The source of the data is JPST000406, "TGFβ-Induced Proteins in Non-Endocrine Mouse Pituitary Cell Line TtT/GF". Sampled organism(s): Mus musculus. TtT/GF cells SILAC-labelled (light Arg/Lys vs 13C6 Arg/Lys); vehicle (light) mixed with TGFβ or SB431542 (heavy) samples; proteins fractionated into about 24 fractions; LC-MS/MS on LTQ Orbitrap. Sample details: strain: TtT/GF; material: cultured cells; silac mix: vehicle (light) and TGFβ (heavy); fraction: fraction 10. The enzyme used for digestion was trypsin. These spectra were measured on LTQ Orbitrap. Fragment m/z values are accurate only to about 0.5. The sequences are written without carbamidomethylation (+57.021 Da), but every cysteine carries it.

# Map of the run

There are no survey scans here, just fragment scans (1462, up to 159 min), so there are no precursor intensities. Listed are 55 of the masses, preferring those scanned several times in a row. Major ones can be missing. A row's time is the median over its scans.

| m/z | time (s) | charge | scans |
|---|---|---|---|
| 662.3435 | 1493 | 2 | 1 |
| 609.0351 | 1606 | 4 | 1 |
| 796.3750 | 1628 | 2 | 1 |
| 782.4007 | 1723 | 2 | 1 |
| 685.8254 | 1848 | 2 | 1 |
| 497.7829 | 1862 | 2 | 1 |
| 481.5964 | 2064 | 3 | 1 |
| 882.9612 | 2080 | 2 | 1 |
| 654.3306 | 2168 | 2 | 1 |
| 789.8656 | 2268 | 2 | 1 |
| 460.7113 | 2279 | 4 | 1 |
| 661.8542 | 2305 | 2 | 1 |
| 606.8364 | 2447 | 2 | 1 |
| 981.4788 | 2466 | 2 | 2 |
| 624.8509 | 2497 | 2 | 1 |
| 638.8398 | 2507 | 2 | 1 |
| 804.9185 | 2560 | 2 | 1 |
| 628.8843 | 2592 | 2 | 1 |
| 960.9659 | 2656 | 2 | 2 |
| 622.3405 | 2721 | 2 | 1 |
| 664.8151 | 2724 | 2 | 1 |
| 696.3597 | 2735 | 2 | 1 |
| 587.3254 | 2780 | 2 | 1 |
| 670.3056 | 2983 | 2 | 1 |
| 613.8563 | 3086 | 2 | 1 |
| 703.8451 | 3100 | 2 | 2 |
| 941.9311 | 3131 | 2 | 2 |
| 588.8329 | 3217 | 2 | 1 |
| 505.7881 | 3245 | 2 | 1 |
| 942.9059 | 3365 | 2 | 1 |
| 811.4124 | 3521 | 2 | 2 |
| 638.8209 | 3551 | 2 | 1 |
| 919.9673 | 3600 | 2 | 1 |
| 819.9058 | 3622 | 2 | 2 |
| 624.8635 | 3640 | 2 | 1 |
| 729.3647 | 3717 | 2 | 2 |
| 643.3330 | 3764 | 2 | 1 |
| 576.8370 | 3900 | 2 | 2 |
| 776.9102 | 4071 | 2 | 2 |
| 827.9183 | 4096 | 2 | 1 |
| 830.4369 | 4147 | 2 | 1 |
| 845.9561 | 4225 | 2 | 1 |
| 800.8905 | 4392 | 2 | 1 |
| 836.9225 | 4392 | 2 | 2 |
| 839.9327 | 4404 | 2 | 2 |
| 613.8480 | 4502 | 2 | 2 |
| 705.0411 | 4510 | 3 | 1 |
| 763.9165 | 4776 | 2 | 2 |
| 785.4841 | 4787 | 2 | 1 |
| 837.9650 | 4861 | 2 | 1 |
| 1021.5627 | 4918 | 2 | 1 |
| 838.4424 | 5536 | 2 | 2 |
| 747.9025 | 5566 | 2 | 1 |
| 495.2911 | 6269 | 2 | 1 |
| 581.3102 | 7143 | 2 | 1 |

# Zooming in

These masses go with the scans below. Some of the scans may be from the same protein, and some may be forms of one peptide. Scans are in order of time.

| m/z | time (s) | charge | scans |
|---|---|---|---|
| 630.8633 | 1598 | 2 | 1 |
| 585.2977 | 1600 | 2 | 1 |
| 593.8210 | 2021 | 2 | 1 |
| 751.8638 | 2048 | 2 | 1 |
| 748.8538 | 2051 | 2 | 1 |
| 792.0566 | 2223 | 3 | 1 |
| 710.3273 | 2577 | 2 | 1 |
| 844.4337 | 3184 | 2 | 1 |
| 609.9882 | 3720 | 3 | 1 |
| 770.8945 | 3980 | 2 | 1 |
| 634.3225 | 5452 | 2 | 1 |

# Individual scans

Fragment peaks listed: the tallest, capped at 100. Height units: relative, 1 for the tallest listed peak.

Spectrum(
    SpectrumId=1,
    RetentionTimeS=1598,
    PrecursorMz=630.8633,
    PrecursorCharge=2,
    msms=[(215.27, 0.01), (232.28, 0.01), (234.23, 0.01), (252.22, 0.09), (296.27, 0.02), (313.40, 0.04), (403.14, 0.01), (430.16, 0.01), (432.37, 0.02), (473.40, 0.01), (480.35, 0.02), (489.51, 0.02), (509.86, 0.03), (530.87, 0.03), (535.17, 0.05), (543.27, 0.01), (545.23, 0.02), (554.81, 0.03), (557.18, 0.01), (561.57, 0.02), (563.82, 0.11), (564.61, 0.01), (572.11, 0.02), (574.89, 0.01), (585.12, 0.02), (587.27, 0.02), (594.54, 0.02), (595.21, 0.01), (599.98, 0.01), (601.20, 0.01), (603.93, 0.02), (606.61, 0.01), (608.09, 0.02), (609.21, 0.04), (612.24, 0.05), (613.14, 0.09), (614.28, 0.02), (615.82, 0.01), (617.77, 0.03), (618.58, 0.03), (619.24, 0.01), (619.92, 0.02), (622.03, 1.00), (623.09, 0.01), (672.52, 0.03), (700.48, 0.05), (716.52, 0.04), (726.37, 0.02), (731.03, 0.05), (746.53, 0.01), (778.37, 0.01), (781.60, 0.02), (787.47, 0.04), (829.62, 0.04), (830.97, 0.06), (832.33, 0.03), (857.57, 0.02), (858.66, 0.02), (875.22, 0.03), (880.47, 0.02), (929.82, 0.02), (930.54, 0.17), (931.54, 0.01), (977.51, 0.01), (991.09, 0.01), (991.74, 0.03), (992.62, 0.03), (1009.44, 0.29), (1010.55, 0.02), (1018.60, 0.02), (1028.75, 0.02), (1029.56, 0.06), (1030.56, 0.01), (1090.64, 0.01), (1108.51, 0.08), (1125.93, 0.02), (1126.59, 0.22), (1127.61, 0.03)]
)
Ion assignments:
mz,ion
252.22,y2
563.82,y10++
622.03,prec-H2O++
700.48,y6
829.62,y7
880.47,b8
930.54,y8
931.54,y8 isotope
991.74,b9-H2O
1009.44,b9
1010.55,b9 isotope
1029.56,y9
1030.56,y9 isotope
1108.51,b10
1126.59,y10
1127.61,y10 isotope
Peptide matches:
1. K[Label:13C(6)]PVTEGYVEVK[Label:13C(6)], probability 99%
Protein: Lysyl oxidase homolog 2 (Loxl2, P58022)

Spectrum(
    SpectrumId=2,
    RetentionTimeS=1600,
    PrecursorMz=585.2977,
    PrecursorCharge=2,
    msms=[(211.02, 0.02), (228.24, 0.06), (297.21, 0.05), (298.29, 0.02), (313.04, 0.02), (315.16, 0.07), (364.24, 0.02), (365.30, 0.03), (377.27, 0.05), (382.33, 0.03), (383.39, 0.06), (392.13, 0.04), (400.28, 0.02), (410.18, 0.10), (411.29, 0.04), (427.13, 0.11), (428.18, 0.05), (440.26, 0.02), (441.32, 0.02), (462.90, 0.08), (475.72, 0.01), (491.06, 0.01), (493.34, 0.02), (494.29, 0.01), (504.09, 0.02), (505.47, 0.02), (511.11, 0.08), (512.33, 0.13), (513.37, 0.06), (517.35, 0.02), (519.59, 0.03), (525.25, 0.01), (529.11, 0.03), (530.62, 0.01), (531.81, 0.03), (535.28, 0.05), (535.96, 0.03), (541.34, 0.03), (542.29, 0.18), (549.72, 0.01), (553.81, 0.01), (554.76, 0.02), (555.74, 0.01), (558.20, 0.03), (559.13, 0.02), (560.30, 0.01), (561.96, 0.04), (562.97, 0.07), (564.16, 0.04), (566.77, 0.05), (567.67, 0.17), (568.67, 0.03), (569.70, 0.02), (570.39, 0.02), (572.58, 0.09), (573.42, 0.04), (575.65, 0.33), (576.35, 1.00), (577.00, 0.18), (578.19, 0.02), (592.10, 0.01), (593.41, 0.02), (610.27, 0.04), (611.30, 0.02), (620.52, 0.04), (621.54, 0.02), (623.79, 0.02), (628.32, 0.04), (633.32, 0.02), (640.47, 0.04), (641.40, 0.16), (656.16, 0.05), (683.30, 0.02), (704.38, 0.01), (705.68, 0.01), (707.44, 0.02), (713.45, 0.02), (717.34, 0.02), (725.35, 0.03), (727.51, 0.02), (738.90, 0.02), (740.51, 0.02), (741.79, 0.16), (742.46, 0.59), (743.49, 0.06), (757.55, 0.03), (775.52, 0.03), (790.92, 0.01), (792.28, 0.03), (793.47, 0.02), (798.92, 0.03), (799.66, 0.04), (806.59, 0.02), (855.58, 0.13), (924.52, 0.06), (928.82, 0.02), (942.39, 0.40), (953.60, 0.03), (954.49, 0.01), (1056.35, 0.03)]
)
Ion assignments:
mz,ion
228.24,b2
297.21,b3-H2O
315.16,b3
400.28,a4
410.18,y3-NH3 or b4-H2O
427.13,y3
462.90,y8-H2O++
512.33,b5-NH3
542.29,y4
576.35,prec-H2O++
641.40,y5
742.46,y6
743.49,b7
855.58,y7
924.52,y8-H2O
942.39,y8
Peptide matches:
1. INSITVDNCK[Label:13C(6)], probability 99%
Protein: Adenylyl cyclase-associated protein 1 (Cap1, P40124)

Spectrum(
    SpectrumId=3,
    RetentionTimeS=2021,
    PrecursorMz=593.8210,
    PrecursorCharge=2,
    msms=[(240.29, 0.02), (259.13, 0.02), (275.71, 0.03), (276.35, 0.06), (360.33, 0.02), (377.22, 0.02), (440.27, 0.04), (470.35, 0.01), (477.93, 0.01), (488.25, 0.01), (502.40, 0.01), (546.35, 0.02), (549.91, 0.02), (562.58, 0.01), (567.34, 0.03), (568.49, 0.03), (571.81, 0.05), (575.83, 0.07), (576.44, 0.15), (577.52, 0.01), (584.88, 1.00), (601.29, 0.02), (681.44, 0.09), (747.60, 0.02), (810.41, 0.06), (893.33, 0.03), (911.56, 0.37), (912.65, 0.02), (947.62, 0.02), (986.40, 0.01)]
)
Ion assignments:
mz,ion
259.13,b2-NH3
275.71,y5-H2O++
377.22,b3
440.27,y4
584.88,prec-H2O++
681.44,y6
810.41,y7
911.56,y8
912.65,y8 isotope
947.62,b8
Peptide matches:
1. FQTEIQTVSK[Label:13C(6)], probability 99%
Protein: Aspartate--tRNA ligase, cytoplasmic (Dars1, Q922B2)

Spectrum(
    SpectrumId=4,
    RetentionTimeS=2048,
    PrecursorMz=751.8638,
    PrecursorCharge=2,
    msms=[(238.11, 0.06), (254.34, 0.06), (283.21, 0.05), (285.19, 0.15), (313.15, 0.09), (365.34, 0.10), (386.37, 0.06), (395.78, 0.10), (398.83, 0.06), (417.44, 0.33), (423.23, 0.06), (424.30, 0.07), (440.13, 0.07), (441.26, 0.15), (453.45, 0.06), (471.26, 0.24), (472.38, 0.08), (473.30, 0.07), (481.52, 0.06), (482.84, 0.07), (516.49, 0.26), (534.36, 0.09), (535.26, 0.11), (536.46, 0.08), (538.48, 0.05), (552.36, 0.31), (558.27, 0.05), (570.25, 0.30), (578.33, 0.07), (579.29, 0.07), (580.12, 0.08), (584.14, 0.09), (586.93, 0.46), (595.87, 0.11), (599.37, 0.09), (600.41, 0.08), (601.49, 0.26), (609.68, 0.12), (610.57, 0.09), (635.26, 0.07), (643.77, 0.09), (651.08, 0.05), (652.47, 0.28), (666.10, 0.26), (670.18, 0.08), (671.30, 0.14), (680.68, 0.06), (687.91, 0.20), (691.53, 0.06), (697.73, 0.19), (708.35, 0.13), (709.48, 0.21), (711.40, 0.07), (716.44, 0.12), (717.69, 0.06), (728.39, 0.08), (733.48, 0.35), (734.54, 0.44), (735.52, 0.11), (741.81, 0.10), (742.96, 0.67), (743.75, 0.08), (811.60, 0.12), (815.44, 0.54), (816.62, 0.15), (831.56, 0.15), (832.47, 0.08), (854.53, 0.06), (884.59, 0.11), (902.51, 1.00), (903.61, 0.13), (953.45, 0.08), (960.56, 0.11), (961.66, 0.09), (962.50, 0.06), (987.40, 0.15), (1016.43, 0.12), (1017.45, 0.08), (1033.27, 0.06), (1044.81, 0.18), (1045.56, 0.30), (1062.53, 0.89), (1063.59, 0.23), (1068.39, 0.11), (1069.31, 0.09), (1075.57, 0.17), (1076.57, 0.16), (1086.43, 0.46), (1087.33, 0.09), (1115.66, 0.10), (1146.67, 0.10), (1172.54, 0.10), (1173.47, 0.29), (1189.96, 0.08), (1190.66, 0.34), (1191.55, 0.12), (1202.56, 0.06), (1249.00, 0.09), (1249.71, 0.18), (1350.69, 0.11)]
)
Ion assignments:
mz,ion
254.34,y2
285.19,a4
313.15,b4
417.44,y3
423.23,b5-H2O
424.30,b5-NH3
441.26,b5
516.49,y4
595.87,y10++
601.49,b6
652.47,y11++
671.30,b7-NH3
687.91,y12++
716.44,y13++
742.96,prec-H2O++
815.44,y7
816.62,y7 isotope
854.53,b9-H2O
884.59,y8-H2O
902.51,y8
903.61,y8 isotope
987.40,b10
1062.53,y9
1063.59,y9 isotope
1086.43,b11
1087.33,b11 isotope
1172.54,y10-H2O
1190.66,y10
1191.55,y10 isotope
1249.71,b12
1350.69,b13
Peptide matches:
1. AGALQCSPSDVYTK[Label:13C(6)], probability 99%
Protein: Talin-1 (Tln1, P26039)

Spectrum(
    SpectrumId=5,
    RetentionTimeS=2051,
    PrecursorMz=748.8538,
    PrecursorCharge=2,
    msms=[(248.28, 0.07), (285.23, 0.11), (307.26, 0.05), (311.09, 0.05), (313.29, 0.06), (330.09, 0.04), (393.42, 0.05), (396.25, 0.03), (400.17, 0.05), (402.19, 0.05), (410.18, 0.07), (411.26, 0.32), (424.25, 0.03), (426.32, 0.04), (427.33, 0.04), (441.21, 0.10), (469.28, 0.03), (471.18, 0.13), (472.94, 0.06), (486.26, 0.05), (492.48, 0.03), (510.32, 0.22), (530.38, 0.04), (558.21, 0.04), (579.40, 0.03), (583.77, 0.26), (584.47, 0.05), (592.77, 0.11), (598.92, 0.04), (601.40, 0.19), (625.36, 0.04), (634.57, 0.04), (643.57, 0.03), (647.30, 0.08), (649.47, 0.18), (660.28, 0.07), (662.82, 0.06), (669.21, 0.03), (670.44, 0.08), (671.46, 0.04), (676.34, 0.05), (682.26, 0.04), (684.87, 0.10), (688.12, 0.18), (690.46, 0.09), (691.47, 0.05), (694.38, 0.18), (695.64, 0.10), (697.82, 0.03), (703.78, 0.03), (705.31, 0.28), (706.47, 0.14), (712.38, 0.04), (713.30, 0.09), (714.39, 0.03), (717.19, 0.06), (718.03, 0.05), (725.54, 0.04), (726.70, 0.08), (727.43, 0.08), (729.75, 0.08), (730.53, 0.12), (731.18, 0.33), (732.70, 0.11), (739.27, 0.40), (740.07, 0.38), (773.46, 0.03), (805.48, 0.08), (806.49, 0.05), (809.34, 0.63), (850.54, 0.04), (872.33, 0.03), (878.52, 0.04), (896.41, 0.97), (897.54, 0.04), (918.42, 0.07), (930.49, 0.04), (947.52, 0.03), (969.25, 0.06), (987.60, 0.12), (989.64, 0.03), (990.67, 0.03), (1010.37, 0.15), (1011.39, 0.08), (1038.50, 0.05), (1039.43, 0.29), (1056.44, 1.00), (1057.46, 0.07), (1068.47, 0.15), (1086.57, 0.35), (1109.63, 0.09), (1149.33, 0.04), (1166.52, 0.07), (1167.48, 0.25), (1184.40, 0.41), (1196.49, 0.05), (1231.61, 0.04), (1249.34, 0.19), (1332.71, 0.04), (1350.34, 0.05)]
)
Relative to scan 4, the neutral mass is about 6.02 Da lighter. Shared peaks include that scan's b4, b5, b6, b10, b11 and b12. Moved by the same mass: that scan's y2 to 248.28, y3 to 411.26, y4 to 510.32, y7 to 809.34, y8 to 896.41.
Ion assignments:
mz,ion
248.28,y2
285.23,a4
313.29,b4
411.26,y3
424.25,b5-NH3
441.21,b5
510.32,y4
583.77,y10-H2O++
592.77,y10++
601.40,b6
625.36,y5
649.47,y11++
670.44,b7-H2O
671.46,b7-H2O isotope
684.87,y12++
688.12,b7
694.38,y6-H2O
712.38,y6
713.30,y13++
809.34,y7
872.33,b9
896.41,y8
897.54,y8 isotope
987.60,b10
1038.50,y9-H2O
1039.43,y9-NH3
1056.44,y9
1057.46,y9 isotope
1068.47,b11-H2O
1086.57,b11
1166.52,y10-H2O
1167.48,y10-NH3
1184.40,y10
1231.61,b12-H2O
1249.34,b12
1332.71,b13-H2O
Peptide matches:
1. AGALQCSPSDVYTK, probability 99%
Protein: Talin-1 (Tln1, P26039)

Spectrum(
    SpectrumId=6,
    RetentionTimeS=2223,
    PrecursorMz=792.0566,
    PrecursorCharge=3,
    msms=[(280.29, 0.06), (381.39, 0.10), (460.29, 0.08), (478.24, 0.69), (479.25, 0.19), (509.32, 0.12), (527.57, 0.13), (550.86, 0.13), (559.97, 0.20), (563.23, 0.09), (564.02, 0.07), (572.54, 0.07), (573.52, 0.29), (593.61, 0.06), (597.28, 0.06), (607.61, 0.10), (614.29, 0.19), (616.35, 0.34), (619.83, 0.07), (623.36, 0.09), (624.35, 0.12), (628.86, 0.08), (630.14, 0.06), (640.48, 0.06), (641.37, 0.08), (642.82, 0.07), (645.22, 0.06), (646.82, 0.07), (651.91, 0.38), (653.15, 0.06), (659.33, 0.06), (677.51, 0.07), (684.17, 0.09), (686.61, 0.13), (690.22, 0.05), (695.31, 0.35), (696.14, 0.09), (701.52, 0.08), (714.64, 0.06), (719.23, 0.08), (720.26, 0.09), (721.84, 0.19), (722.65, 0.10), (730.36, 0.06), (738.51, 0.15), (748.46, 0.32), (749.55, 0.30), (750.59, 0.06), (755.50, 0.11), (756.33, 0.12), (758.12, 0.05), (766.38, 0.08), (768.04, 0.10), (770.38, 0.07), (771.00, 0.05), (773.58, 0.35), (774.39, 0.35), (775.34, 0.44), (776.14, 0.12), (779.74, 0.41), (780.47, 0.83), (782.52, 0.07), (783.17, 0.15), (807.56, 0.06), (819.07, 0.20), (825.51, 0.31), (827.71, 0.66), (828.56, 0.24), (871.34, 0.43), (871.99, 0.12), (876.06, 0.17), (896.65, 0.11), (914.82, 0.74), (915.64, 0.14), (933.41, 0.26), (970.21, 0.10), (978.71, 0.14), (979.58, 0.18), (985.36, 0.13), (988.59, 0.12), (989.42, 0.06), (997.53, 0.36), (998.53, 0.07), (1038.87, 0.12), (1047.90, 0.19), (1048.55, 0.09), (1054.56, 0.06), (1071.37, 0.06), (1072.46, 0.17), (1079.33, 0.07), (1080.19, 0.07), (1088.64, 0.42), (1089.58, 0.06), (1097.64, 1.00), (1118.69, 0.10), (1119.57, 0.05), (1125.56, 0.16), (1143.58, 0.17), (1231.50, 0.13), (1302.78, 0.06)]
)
Ion assignments:
mz,ion
280.29,y2
381.39,y3
509.32,y4
550.86,b10-H2O++
559.97,b10++
572.54,y10++
616.35,b11++
624.35,y5
628.86,y11++
651.91,b12++
695.31,b13++
738.51,y6
748.46,y20+++
766.38,b14-H2O++
775.34,b14++
819.07,b15++
825.51,y7
876.06,b16++
933.41,b17++
985.36,y8
988.59,b18-H2O++ or b9-NH3
997.53,b18++
1047.90,b19++
1054.56,y9-H2O
1072.46,y9
1088.64,b20-H2O++
1097.64,b20++
1118.69,b10
1119.57,b10 isotope
1143.58,y10
1231.50,b11
1302.78,b12
Peptide matches:
1. MVR[Label:13C(6)]PNQDGTLIASCSNDQTVR[Label:13C(6)], probability 99%
Protein: Platelet-activating factor acetylhydrolase IB subunit beta (Pafah1b1, P63005)

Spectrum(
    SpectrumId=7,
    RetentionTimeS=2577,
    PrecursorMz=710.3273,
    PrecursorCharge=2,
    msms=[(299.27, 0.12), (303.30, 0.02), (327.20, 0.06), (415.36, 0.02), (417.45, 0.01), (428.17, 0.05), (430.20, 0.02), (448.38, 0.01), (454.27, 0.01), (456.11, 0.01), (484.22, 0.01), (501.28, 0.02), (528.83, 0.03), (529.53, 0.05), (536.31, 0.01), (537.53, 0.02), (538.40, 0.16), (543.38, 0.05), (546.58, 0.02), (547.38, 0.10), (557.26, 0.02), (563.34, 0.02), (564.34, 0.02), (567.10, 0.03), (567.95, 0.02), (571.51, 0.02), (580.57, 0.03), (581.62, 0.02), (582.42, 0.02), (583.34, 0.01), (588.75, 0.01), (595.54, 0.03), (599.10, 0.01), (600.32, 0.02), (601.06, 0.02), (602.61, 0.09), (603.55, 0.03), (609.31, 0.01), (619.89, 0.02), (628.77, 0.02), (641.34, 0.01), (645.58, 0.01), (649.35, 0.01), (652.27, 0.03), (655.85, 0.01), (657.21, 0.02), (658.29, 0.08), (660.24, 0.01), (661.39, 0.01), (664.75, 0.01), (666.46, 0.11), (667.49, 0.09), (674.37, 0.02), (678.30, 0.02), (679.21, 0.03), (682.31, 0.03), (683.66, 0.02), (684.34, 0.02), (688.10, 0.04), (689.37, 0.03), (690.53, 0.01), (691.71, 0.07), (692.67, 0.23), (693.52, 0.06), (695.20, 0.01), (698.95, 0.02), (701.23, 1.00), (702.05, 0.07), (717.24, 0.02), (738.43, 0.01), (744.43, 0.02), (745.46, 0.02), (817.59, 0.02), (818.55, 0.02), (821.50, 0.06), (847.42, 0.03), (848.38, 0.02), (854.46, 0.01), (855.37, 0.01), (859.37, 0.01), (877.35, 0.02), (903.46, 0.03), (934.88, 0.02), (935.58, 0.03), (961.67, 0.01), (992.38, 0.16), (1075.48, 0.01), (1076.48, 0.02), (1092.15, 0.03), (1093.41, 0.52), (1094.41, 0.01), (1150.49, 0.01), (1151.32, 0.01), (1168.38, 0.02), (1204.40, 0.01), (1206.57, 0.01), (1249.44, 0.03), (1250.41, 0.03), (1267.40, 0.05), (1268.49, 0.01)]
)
Ion assignments:
mz,ion
299.27,a2
327.20,b2
415.36,y3
428.17,b3
538.40,y9-H2O++
543.38,y4
547.38,y9++
628.77,y10++
658.29,y5
701.23,prec-H2O++
821.50,y6
877.35,b7
935.58,y7
992.38,y8
1076.48,y9-NH3
1093.41,y9
1094.41,y9 isotope
1249.44,b10-H2O
1250.41,b10-NH3
1267.40,b10
1268.49,b10 isotope
Peptide matches:
1. YYTGNYDQYVK[Label:13C(6)], probability 99%
Protein: ATP-binding cassette sub-family F member 2 (Abcf2, Q99LE6)

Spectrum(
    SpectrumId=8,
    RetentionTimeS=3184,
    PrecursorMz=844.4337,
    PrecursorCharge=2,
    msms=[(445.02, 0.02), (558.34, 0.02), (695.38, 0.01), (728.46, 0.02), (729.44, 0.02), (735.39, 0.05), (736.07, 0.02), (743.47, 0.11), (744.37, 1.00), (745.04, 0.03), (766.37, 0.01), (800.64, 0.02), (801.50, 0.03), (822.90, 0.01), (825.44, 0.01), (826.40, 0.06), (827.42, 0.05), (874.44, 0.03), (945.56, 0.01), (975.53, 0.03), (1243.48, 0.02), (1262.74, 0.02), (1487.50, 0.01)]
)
Ion assignments:
mz,ion
558.34,y4
695.38,b7-H2O
735.39,y13-H2O++
743.47,y6
744.37,y13++
874.44,y7
945.56,b9
975.53,y8
1262.74,y11
Peptide matches:
1. TVPQSSLTMGQLYEK[Label:13C(6)], probability 99%
Protein: Gamma-aminobutyric acid receptor-associated protein-like 2 (Gabarapl2, P60521)

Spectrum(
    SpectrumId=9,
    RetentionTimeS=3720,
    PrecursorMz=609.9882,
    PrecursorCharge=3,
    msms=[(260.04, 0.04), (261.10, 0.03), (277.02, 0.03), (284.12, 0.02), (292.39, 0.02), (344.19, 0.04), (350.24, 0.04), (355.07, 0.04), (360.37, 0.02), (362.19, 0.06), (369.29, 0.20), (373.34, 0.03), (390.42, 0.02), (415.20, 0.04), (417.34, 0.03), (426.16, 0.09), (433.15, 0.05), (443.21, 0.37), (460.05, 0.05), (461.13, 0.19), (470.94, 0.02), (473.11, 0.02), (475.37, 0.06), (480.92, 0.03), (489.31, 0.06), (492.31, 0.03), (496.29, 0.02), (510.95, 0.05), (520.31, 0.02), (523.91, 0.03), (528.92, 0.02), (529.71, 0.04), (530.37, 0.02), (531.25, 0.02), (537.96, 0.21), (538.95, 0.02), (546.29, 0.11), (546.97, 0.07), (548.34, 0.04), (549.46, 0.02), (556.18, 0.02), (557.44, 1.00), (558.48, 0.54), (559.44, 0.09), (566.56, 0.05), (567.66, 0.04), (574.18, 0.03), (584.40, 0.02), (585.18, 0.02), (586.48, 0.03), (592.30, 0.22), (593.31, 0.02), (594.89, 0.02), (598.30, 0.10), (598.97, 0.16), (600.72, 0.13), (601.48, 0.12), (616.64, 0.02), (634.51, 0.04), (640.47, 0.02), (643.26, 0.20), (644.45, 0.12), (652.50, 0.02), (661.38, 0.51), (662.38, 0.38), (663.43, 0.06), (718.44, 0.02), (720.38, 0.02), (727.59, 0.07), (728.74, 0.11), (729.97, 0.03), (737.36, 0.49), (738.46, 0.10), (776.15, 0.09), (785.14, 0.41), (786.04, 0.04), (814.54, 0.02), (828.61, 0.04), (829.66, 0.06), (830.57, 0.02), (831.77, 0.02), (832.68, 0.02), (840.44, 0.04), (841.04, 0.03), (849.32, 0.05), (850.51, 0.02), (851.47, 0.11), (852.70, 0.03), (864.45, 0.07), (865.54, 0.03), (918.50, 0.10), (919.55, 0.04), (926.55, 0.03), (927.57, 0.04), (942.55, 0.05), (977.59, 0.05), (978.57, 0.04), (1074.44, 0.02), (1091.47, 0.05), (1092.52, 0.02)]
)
Ion assignments:
mz,ion
260.04,b2
369.29,y6++
373.34,b3
426.16,y7++
546.29,b9++
640.47,y5
661.38,y11++
728.74,y12++
737.36,y6
738.46,y6 isotope
776.15,y13-H2O++
785.14,y13++
851.47,y7
864.45,b7
865.54,b7 isotope
977.59,b8
1091.47,b9
1092.52,b9 isotope
Peptide matches:
1. MQLK[Label:13C(6)]PMEINPEMLNK[Label:13C(6)], probability 99%
Protein: Ubiquitin carboxyl-terminal hydrolase isozyme L1 (Uchl1, Q9R0P9)

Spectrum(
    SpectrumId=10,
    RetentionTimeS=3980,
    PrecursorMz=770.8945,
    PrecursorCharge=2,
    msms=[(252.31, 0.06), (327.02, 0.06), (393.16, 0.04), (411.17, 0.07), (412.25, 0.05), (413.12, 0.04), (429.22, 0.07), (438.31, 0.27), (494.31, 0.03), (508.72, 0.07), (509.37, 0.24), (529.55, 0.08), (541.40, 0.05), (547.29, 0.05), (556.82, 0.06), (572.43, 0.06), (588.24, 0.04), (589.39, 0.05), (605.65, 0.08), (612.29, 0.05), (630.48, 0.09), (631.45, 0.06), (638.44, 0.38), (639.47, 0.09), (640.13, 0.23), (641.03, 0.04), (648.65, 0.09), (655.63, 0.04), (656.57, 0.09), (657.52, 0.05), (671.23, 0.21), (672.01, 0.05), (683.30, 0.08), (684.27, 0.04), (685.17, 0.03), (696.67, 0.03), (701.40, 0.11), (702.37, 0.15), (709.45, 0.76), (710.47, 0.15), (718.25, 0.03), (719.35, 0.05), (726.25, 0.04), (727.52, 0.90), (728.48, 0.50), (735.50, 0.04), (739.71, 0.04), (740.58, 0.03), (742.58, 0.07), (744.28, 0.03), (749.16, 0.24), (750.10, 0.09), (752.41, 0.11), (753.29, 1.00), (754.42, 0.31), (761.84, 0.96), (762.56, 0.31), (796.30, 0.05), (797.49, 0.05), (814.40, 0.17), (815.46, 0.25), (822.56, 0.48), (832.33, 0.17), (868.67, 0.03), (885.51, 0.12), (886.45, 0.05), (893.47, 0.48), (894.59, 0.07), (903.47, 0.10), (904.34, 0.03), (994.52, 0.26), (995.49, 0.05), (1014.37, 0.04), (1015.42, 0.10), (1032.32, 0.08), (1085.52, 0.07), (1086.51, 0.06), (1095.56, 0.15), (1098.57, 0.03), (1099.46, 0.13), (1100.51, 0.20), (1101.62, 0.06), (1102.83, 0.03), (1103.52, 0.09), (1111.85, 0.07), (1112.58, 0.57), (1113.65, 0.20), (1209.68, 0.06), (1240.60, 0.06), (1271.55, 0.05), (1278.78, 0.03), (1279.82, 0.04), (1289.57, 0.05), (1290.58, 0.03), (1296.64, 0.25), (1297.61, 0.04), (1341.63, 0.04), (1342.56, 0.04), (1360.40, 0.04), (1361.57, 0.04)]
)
Ion assignments:
mz,ion
393.16,y3
411.17,b5-H2O
429.22,b5
509.37,b6-NH3
671.23,y12++
742.58,y6
761.84,prec-H2O++
1015.42,y8 or b10-H2O
1095.56,y9-NH3
1112.58,y9
1113.65,y9 isotope
1240.60,y11
1341.63,y12
1342.56,b13-H2O
Peptide matches:
1. AQTGAPCLSFDIVR[Label:13C(6)], probability 98%
Protein: Glutamate-rich WD repeat-containing protein 1 (Grwd1, Q810D6)

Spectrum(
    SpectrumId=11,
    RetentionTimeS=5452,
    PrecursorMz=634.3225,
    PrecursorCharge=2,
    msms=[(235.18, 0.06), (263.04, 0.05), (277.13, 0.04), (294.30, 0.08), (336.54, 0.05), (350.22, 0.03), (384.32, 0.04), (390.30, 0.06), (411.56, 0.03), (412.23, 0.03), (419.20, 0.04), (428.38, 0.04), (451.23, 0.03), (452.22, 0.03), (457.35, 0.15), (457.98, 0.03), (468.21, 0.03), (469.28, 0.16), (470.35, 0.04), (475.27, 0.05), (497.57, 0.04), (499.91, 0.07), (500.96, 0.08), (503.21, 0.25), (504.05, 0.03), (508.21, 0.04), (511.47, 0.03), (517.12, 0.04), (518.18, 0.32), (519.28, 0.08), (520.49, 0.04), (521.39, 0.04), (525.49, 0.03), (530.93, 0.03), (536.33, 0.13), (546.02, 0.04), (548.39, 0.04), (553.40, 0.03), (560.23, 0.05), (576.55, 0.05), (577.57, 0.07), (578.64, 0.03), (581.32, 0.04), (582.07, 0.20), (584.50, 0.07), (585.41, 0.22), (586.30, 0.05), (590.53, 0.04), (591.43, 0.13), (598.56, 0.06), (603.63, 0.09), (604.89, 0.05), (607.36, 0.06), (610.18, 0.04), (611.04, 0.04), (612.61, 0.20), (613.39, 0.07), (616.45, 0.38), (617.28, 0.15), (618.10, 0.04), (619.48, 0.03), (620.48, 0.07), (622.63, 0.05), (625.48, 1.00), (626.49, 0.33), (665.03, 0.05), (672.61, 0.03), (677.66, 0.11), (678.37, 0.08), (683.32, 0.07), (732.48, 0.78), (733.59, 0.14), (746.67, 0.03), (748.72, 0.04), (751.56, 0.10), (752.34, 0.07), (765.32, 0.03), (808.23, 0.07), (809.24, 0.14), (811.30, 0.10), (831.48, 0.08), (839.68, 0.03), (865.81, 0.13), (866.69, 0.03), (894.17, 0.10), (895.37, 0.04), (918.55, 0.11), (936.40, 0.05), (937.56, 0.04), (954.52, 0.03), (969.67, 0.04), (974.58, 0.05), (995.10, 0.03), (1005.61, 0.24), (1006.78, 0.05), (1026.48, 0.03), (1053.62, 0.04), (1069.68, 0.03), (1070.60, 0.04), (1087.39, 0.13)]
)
Ion assignments:
mz,ion
235.18,a2
294.30,y2
350.22,b3
419.20,b4-H2O
457.35,y3
518.18,b5-H2O
519.28,b5-H2O isotope
536.33,b5
585.41,y4
586.30,y4 isotope
625.48,prec-H2O++
683.32,b6
732.48,y5
733.59,y5 isotope
811.30,b7
831.48,y6
918.55,y7
1005.61,y8
1006.78,y8 isotope
1070.60,b9-NH3
Peptide matches:
1. DFSSVFQYLR[Label:13C(6)], probability 99%
Protein: 3-hydroxyisobutyrate dehydrogenase, mitochondrial (Hibadh, Q99L13)

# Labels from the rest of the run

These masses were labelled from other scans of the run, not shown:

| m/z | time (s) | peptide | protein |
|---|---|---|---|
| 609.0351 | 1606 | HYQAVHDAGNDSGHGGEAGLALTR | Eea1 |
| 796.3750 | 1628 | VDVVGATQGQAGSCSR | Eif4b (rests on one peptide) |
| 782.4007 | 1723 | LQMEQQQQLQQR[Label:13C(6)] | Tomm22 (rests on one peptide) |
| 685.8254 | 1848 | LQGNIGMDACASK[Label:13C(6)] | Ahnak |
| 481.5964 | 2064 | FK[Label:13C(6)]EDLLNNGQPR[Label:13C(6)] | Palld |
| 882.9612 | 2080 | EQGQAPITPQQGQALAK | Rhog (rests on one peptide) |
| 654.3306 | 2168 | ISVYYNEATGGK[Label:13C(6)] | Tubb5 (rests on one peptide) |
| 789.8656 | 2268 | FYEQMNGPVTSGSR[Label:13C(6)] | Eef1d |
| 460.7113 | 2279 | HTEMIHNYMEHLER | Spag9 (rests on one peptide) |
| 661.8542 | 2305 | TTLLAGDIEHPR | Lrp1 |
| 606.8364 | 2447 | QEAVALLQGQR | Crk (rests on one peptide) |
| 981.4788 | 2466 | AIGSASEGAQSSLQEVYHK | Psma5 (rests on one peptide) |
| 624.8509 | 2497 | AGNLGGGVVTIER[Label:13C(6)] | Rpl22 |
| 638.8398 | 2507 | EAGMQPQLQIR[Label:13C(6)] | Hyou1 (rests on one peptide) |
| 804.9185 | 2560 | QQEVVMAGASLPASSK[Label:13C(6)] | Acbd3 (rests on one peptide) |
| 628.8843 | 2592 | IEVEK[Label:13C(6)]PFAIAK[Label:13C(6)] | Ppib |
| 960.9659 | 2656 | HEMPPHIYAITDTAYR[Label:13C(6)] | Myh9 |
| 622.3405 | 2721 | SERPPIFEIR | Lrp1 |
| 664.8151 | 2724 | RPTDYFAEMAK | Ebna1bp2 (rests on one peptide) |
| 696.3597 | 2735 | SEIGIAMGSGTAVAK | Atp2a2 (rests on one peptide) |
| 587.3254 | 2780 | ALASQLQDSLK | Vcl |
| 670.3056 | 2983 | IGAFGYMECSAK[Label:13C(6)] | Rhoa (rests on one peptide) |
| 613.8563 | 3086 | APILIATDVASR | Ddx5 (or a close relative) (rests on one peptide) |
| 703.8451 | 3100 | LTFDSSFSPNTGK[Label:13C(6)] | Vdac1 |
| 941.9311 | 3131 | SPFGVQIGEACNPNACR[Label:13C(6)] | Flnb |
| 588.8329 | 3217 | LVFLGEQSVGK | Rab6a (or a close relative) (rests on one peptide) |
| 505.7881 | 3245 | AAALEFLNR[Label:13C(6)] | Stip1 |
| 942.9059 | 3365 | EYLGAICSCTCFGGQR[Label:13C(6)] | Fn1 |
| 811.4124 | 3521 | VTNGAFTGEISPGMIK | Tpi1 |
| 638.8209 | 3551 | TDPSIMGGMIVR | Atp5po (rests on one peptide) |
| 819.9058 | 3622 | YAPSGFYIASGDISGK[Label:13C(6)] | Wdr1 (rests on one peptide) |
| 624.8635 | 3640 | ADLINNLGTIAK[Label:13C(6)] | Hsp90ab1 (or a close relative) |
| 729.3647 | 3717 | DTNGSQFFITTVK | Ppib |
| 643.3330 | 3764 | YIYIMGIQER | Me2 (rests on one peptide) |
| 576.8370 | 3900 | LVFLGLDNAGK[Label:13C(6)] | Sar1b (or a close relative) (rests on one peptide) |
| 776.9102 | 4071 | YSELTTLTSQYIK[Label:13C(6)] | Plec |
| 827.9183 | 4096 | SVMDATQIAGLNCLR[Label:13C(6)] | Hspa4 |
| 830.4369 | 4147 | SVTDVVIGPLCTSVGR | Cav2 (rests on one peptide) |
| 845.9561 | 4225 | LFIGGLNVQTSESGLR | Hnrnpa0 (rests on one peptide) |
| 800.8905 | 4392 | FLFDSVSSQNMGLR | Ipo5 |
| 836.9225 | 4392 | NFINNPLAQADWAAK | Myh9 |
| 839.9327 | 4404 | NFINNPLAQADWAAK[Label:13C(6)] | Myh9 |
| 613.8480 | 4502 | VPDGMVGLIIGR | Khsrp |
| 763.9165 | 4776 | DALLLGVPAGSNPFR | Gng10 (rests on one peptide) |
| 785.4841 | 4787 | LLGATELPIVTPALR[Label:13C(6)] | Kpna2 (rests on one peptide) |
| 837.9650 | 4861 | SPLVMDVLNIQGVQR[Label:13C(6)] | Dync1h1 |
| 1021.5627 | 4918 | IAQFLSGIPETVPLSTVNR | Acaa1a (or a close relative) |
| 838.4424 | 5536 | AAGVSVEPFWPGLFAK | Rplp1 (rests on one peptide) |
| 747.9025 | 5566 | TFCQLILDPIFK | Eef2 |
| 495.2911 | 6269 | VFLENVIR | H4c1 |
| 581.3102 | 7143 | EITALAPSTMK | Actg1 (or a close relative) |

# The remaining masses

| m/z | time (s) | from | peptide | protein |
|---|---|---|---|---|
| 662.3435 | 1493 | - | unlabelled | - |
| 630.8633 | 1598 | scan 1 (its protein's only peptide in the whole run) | K[Label:13C(6)]PVTEGYVEVK[Label:13C(6)] | Loxl2 (rests on one peptide) |
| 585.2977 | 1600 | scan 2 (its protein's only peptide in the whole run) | INSITVDNCK[Label:13C(6)] | Cap1 (rests on one peptide) |
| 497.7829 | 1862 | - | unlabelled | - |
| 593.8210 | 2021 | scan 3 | FQTEIQTVSK[Label:13C(6)] | Dars1 |
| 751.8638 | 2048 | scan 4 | AGALQCSPSDVYTK[Label:13C(6)] | Tln1 |
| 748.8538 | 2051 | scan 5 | AGALQCSPSDVYTK | Tln1 |
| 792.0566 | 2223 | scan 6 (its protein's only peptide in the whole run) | MVR[Label:13C(6)]PNQDGTLIASCSNDQTVR[Label:13C(6)] | Pafah1b1 (rests on one peptide) |
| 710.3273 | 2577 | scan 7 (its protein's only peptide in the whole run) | YYTGNYDQYVK[Label:13C(6)] | Abcf2 (rests on one peptide) |
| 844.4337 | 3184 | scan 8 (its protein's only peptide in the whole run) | TVPQSSLTMGQLYEK[Label:13C(6)] | Gabarapl2 (rests on one peptide) |
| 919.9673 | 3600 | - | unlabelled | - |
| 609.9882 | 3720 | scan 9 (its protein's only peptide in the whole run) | MQLK[Label:13C(6)]PMEINPEMLNK[Label:13C(6)] | Uchl1 (rests on one peptide) |
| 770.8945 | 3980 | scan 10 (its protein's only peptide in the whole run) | AQTGAPCLSFDIVR[Label:13C(6)] | Grwd1 (rests on one peptide) |
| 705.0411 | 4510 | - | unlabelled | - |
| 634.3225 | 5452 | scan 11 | DFSSVFQYLR[Label:13C(6)] | Hibadh |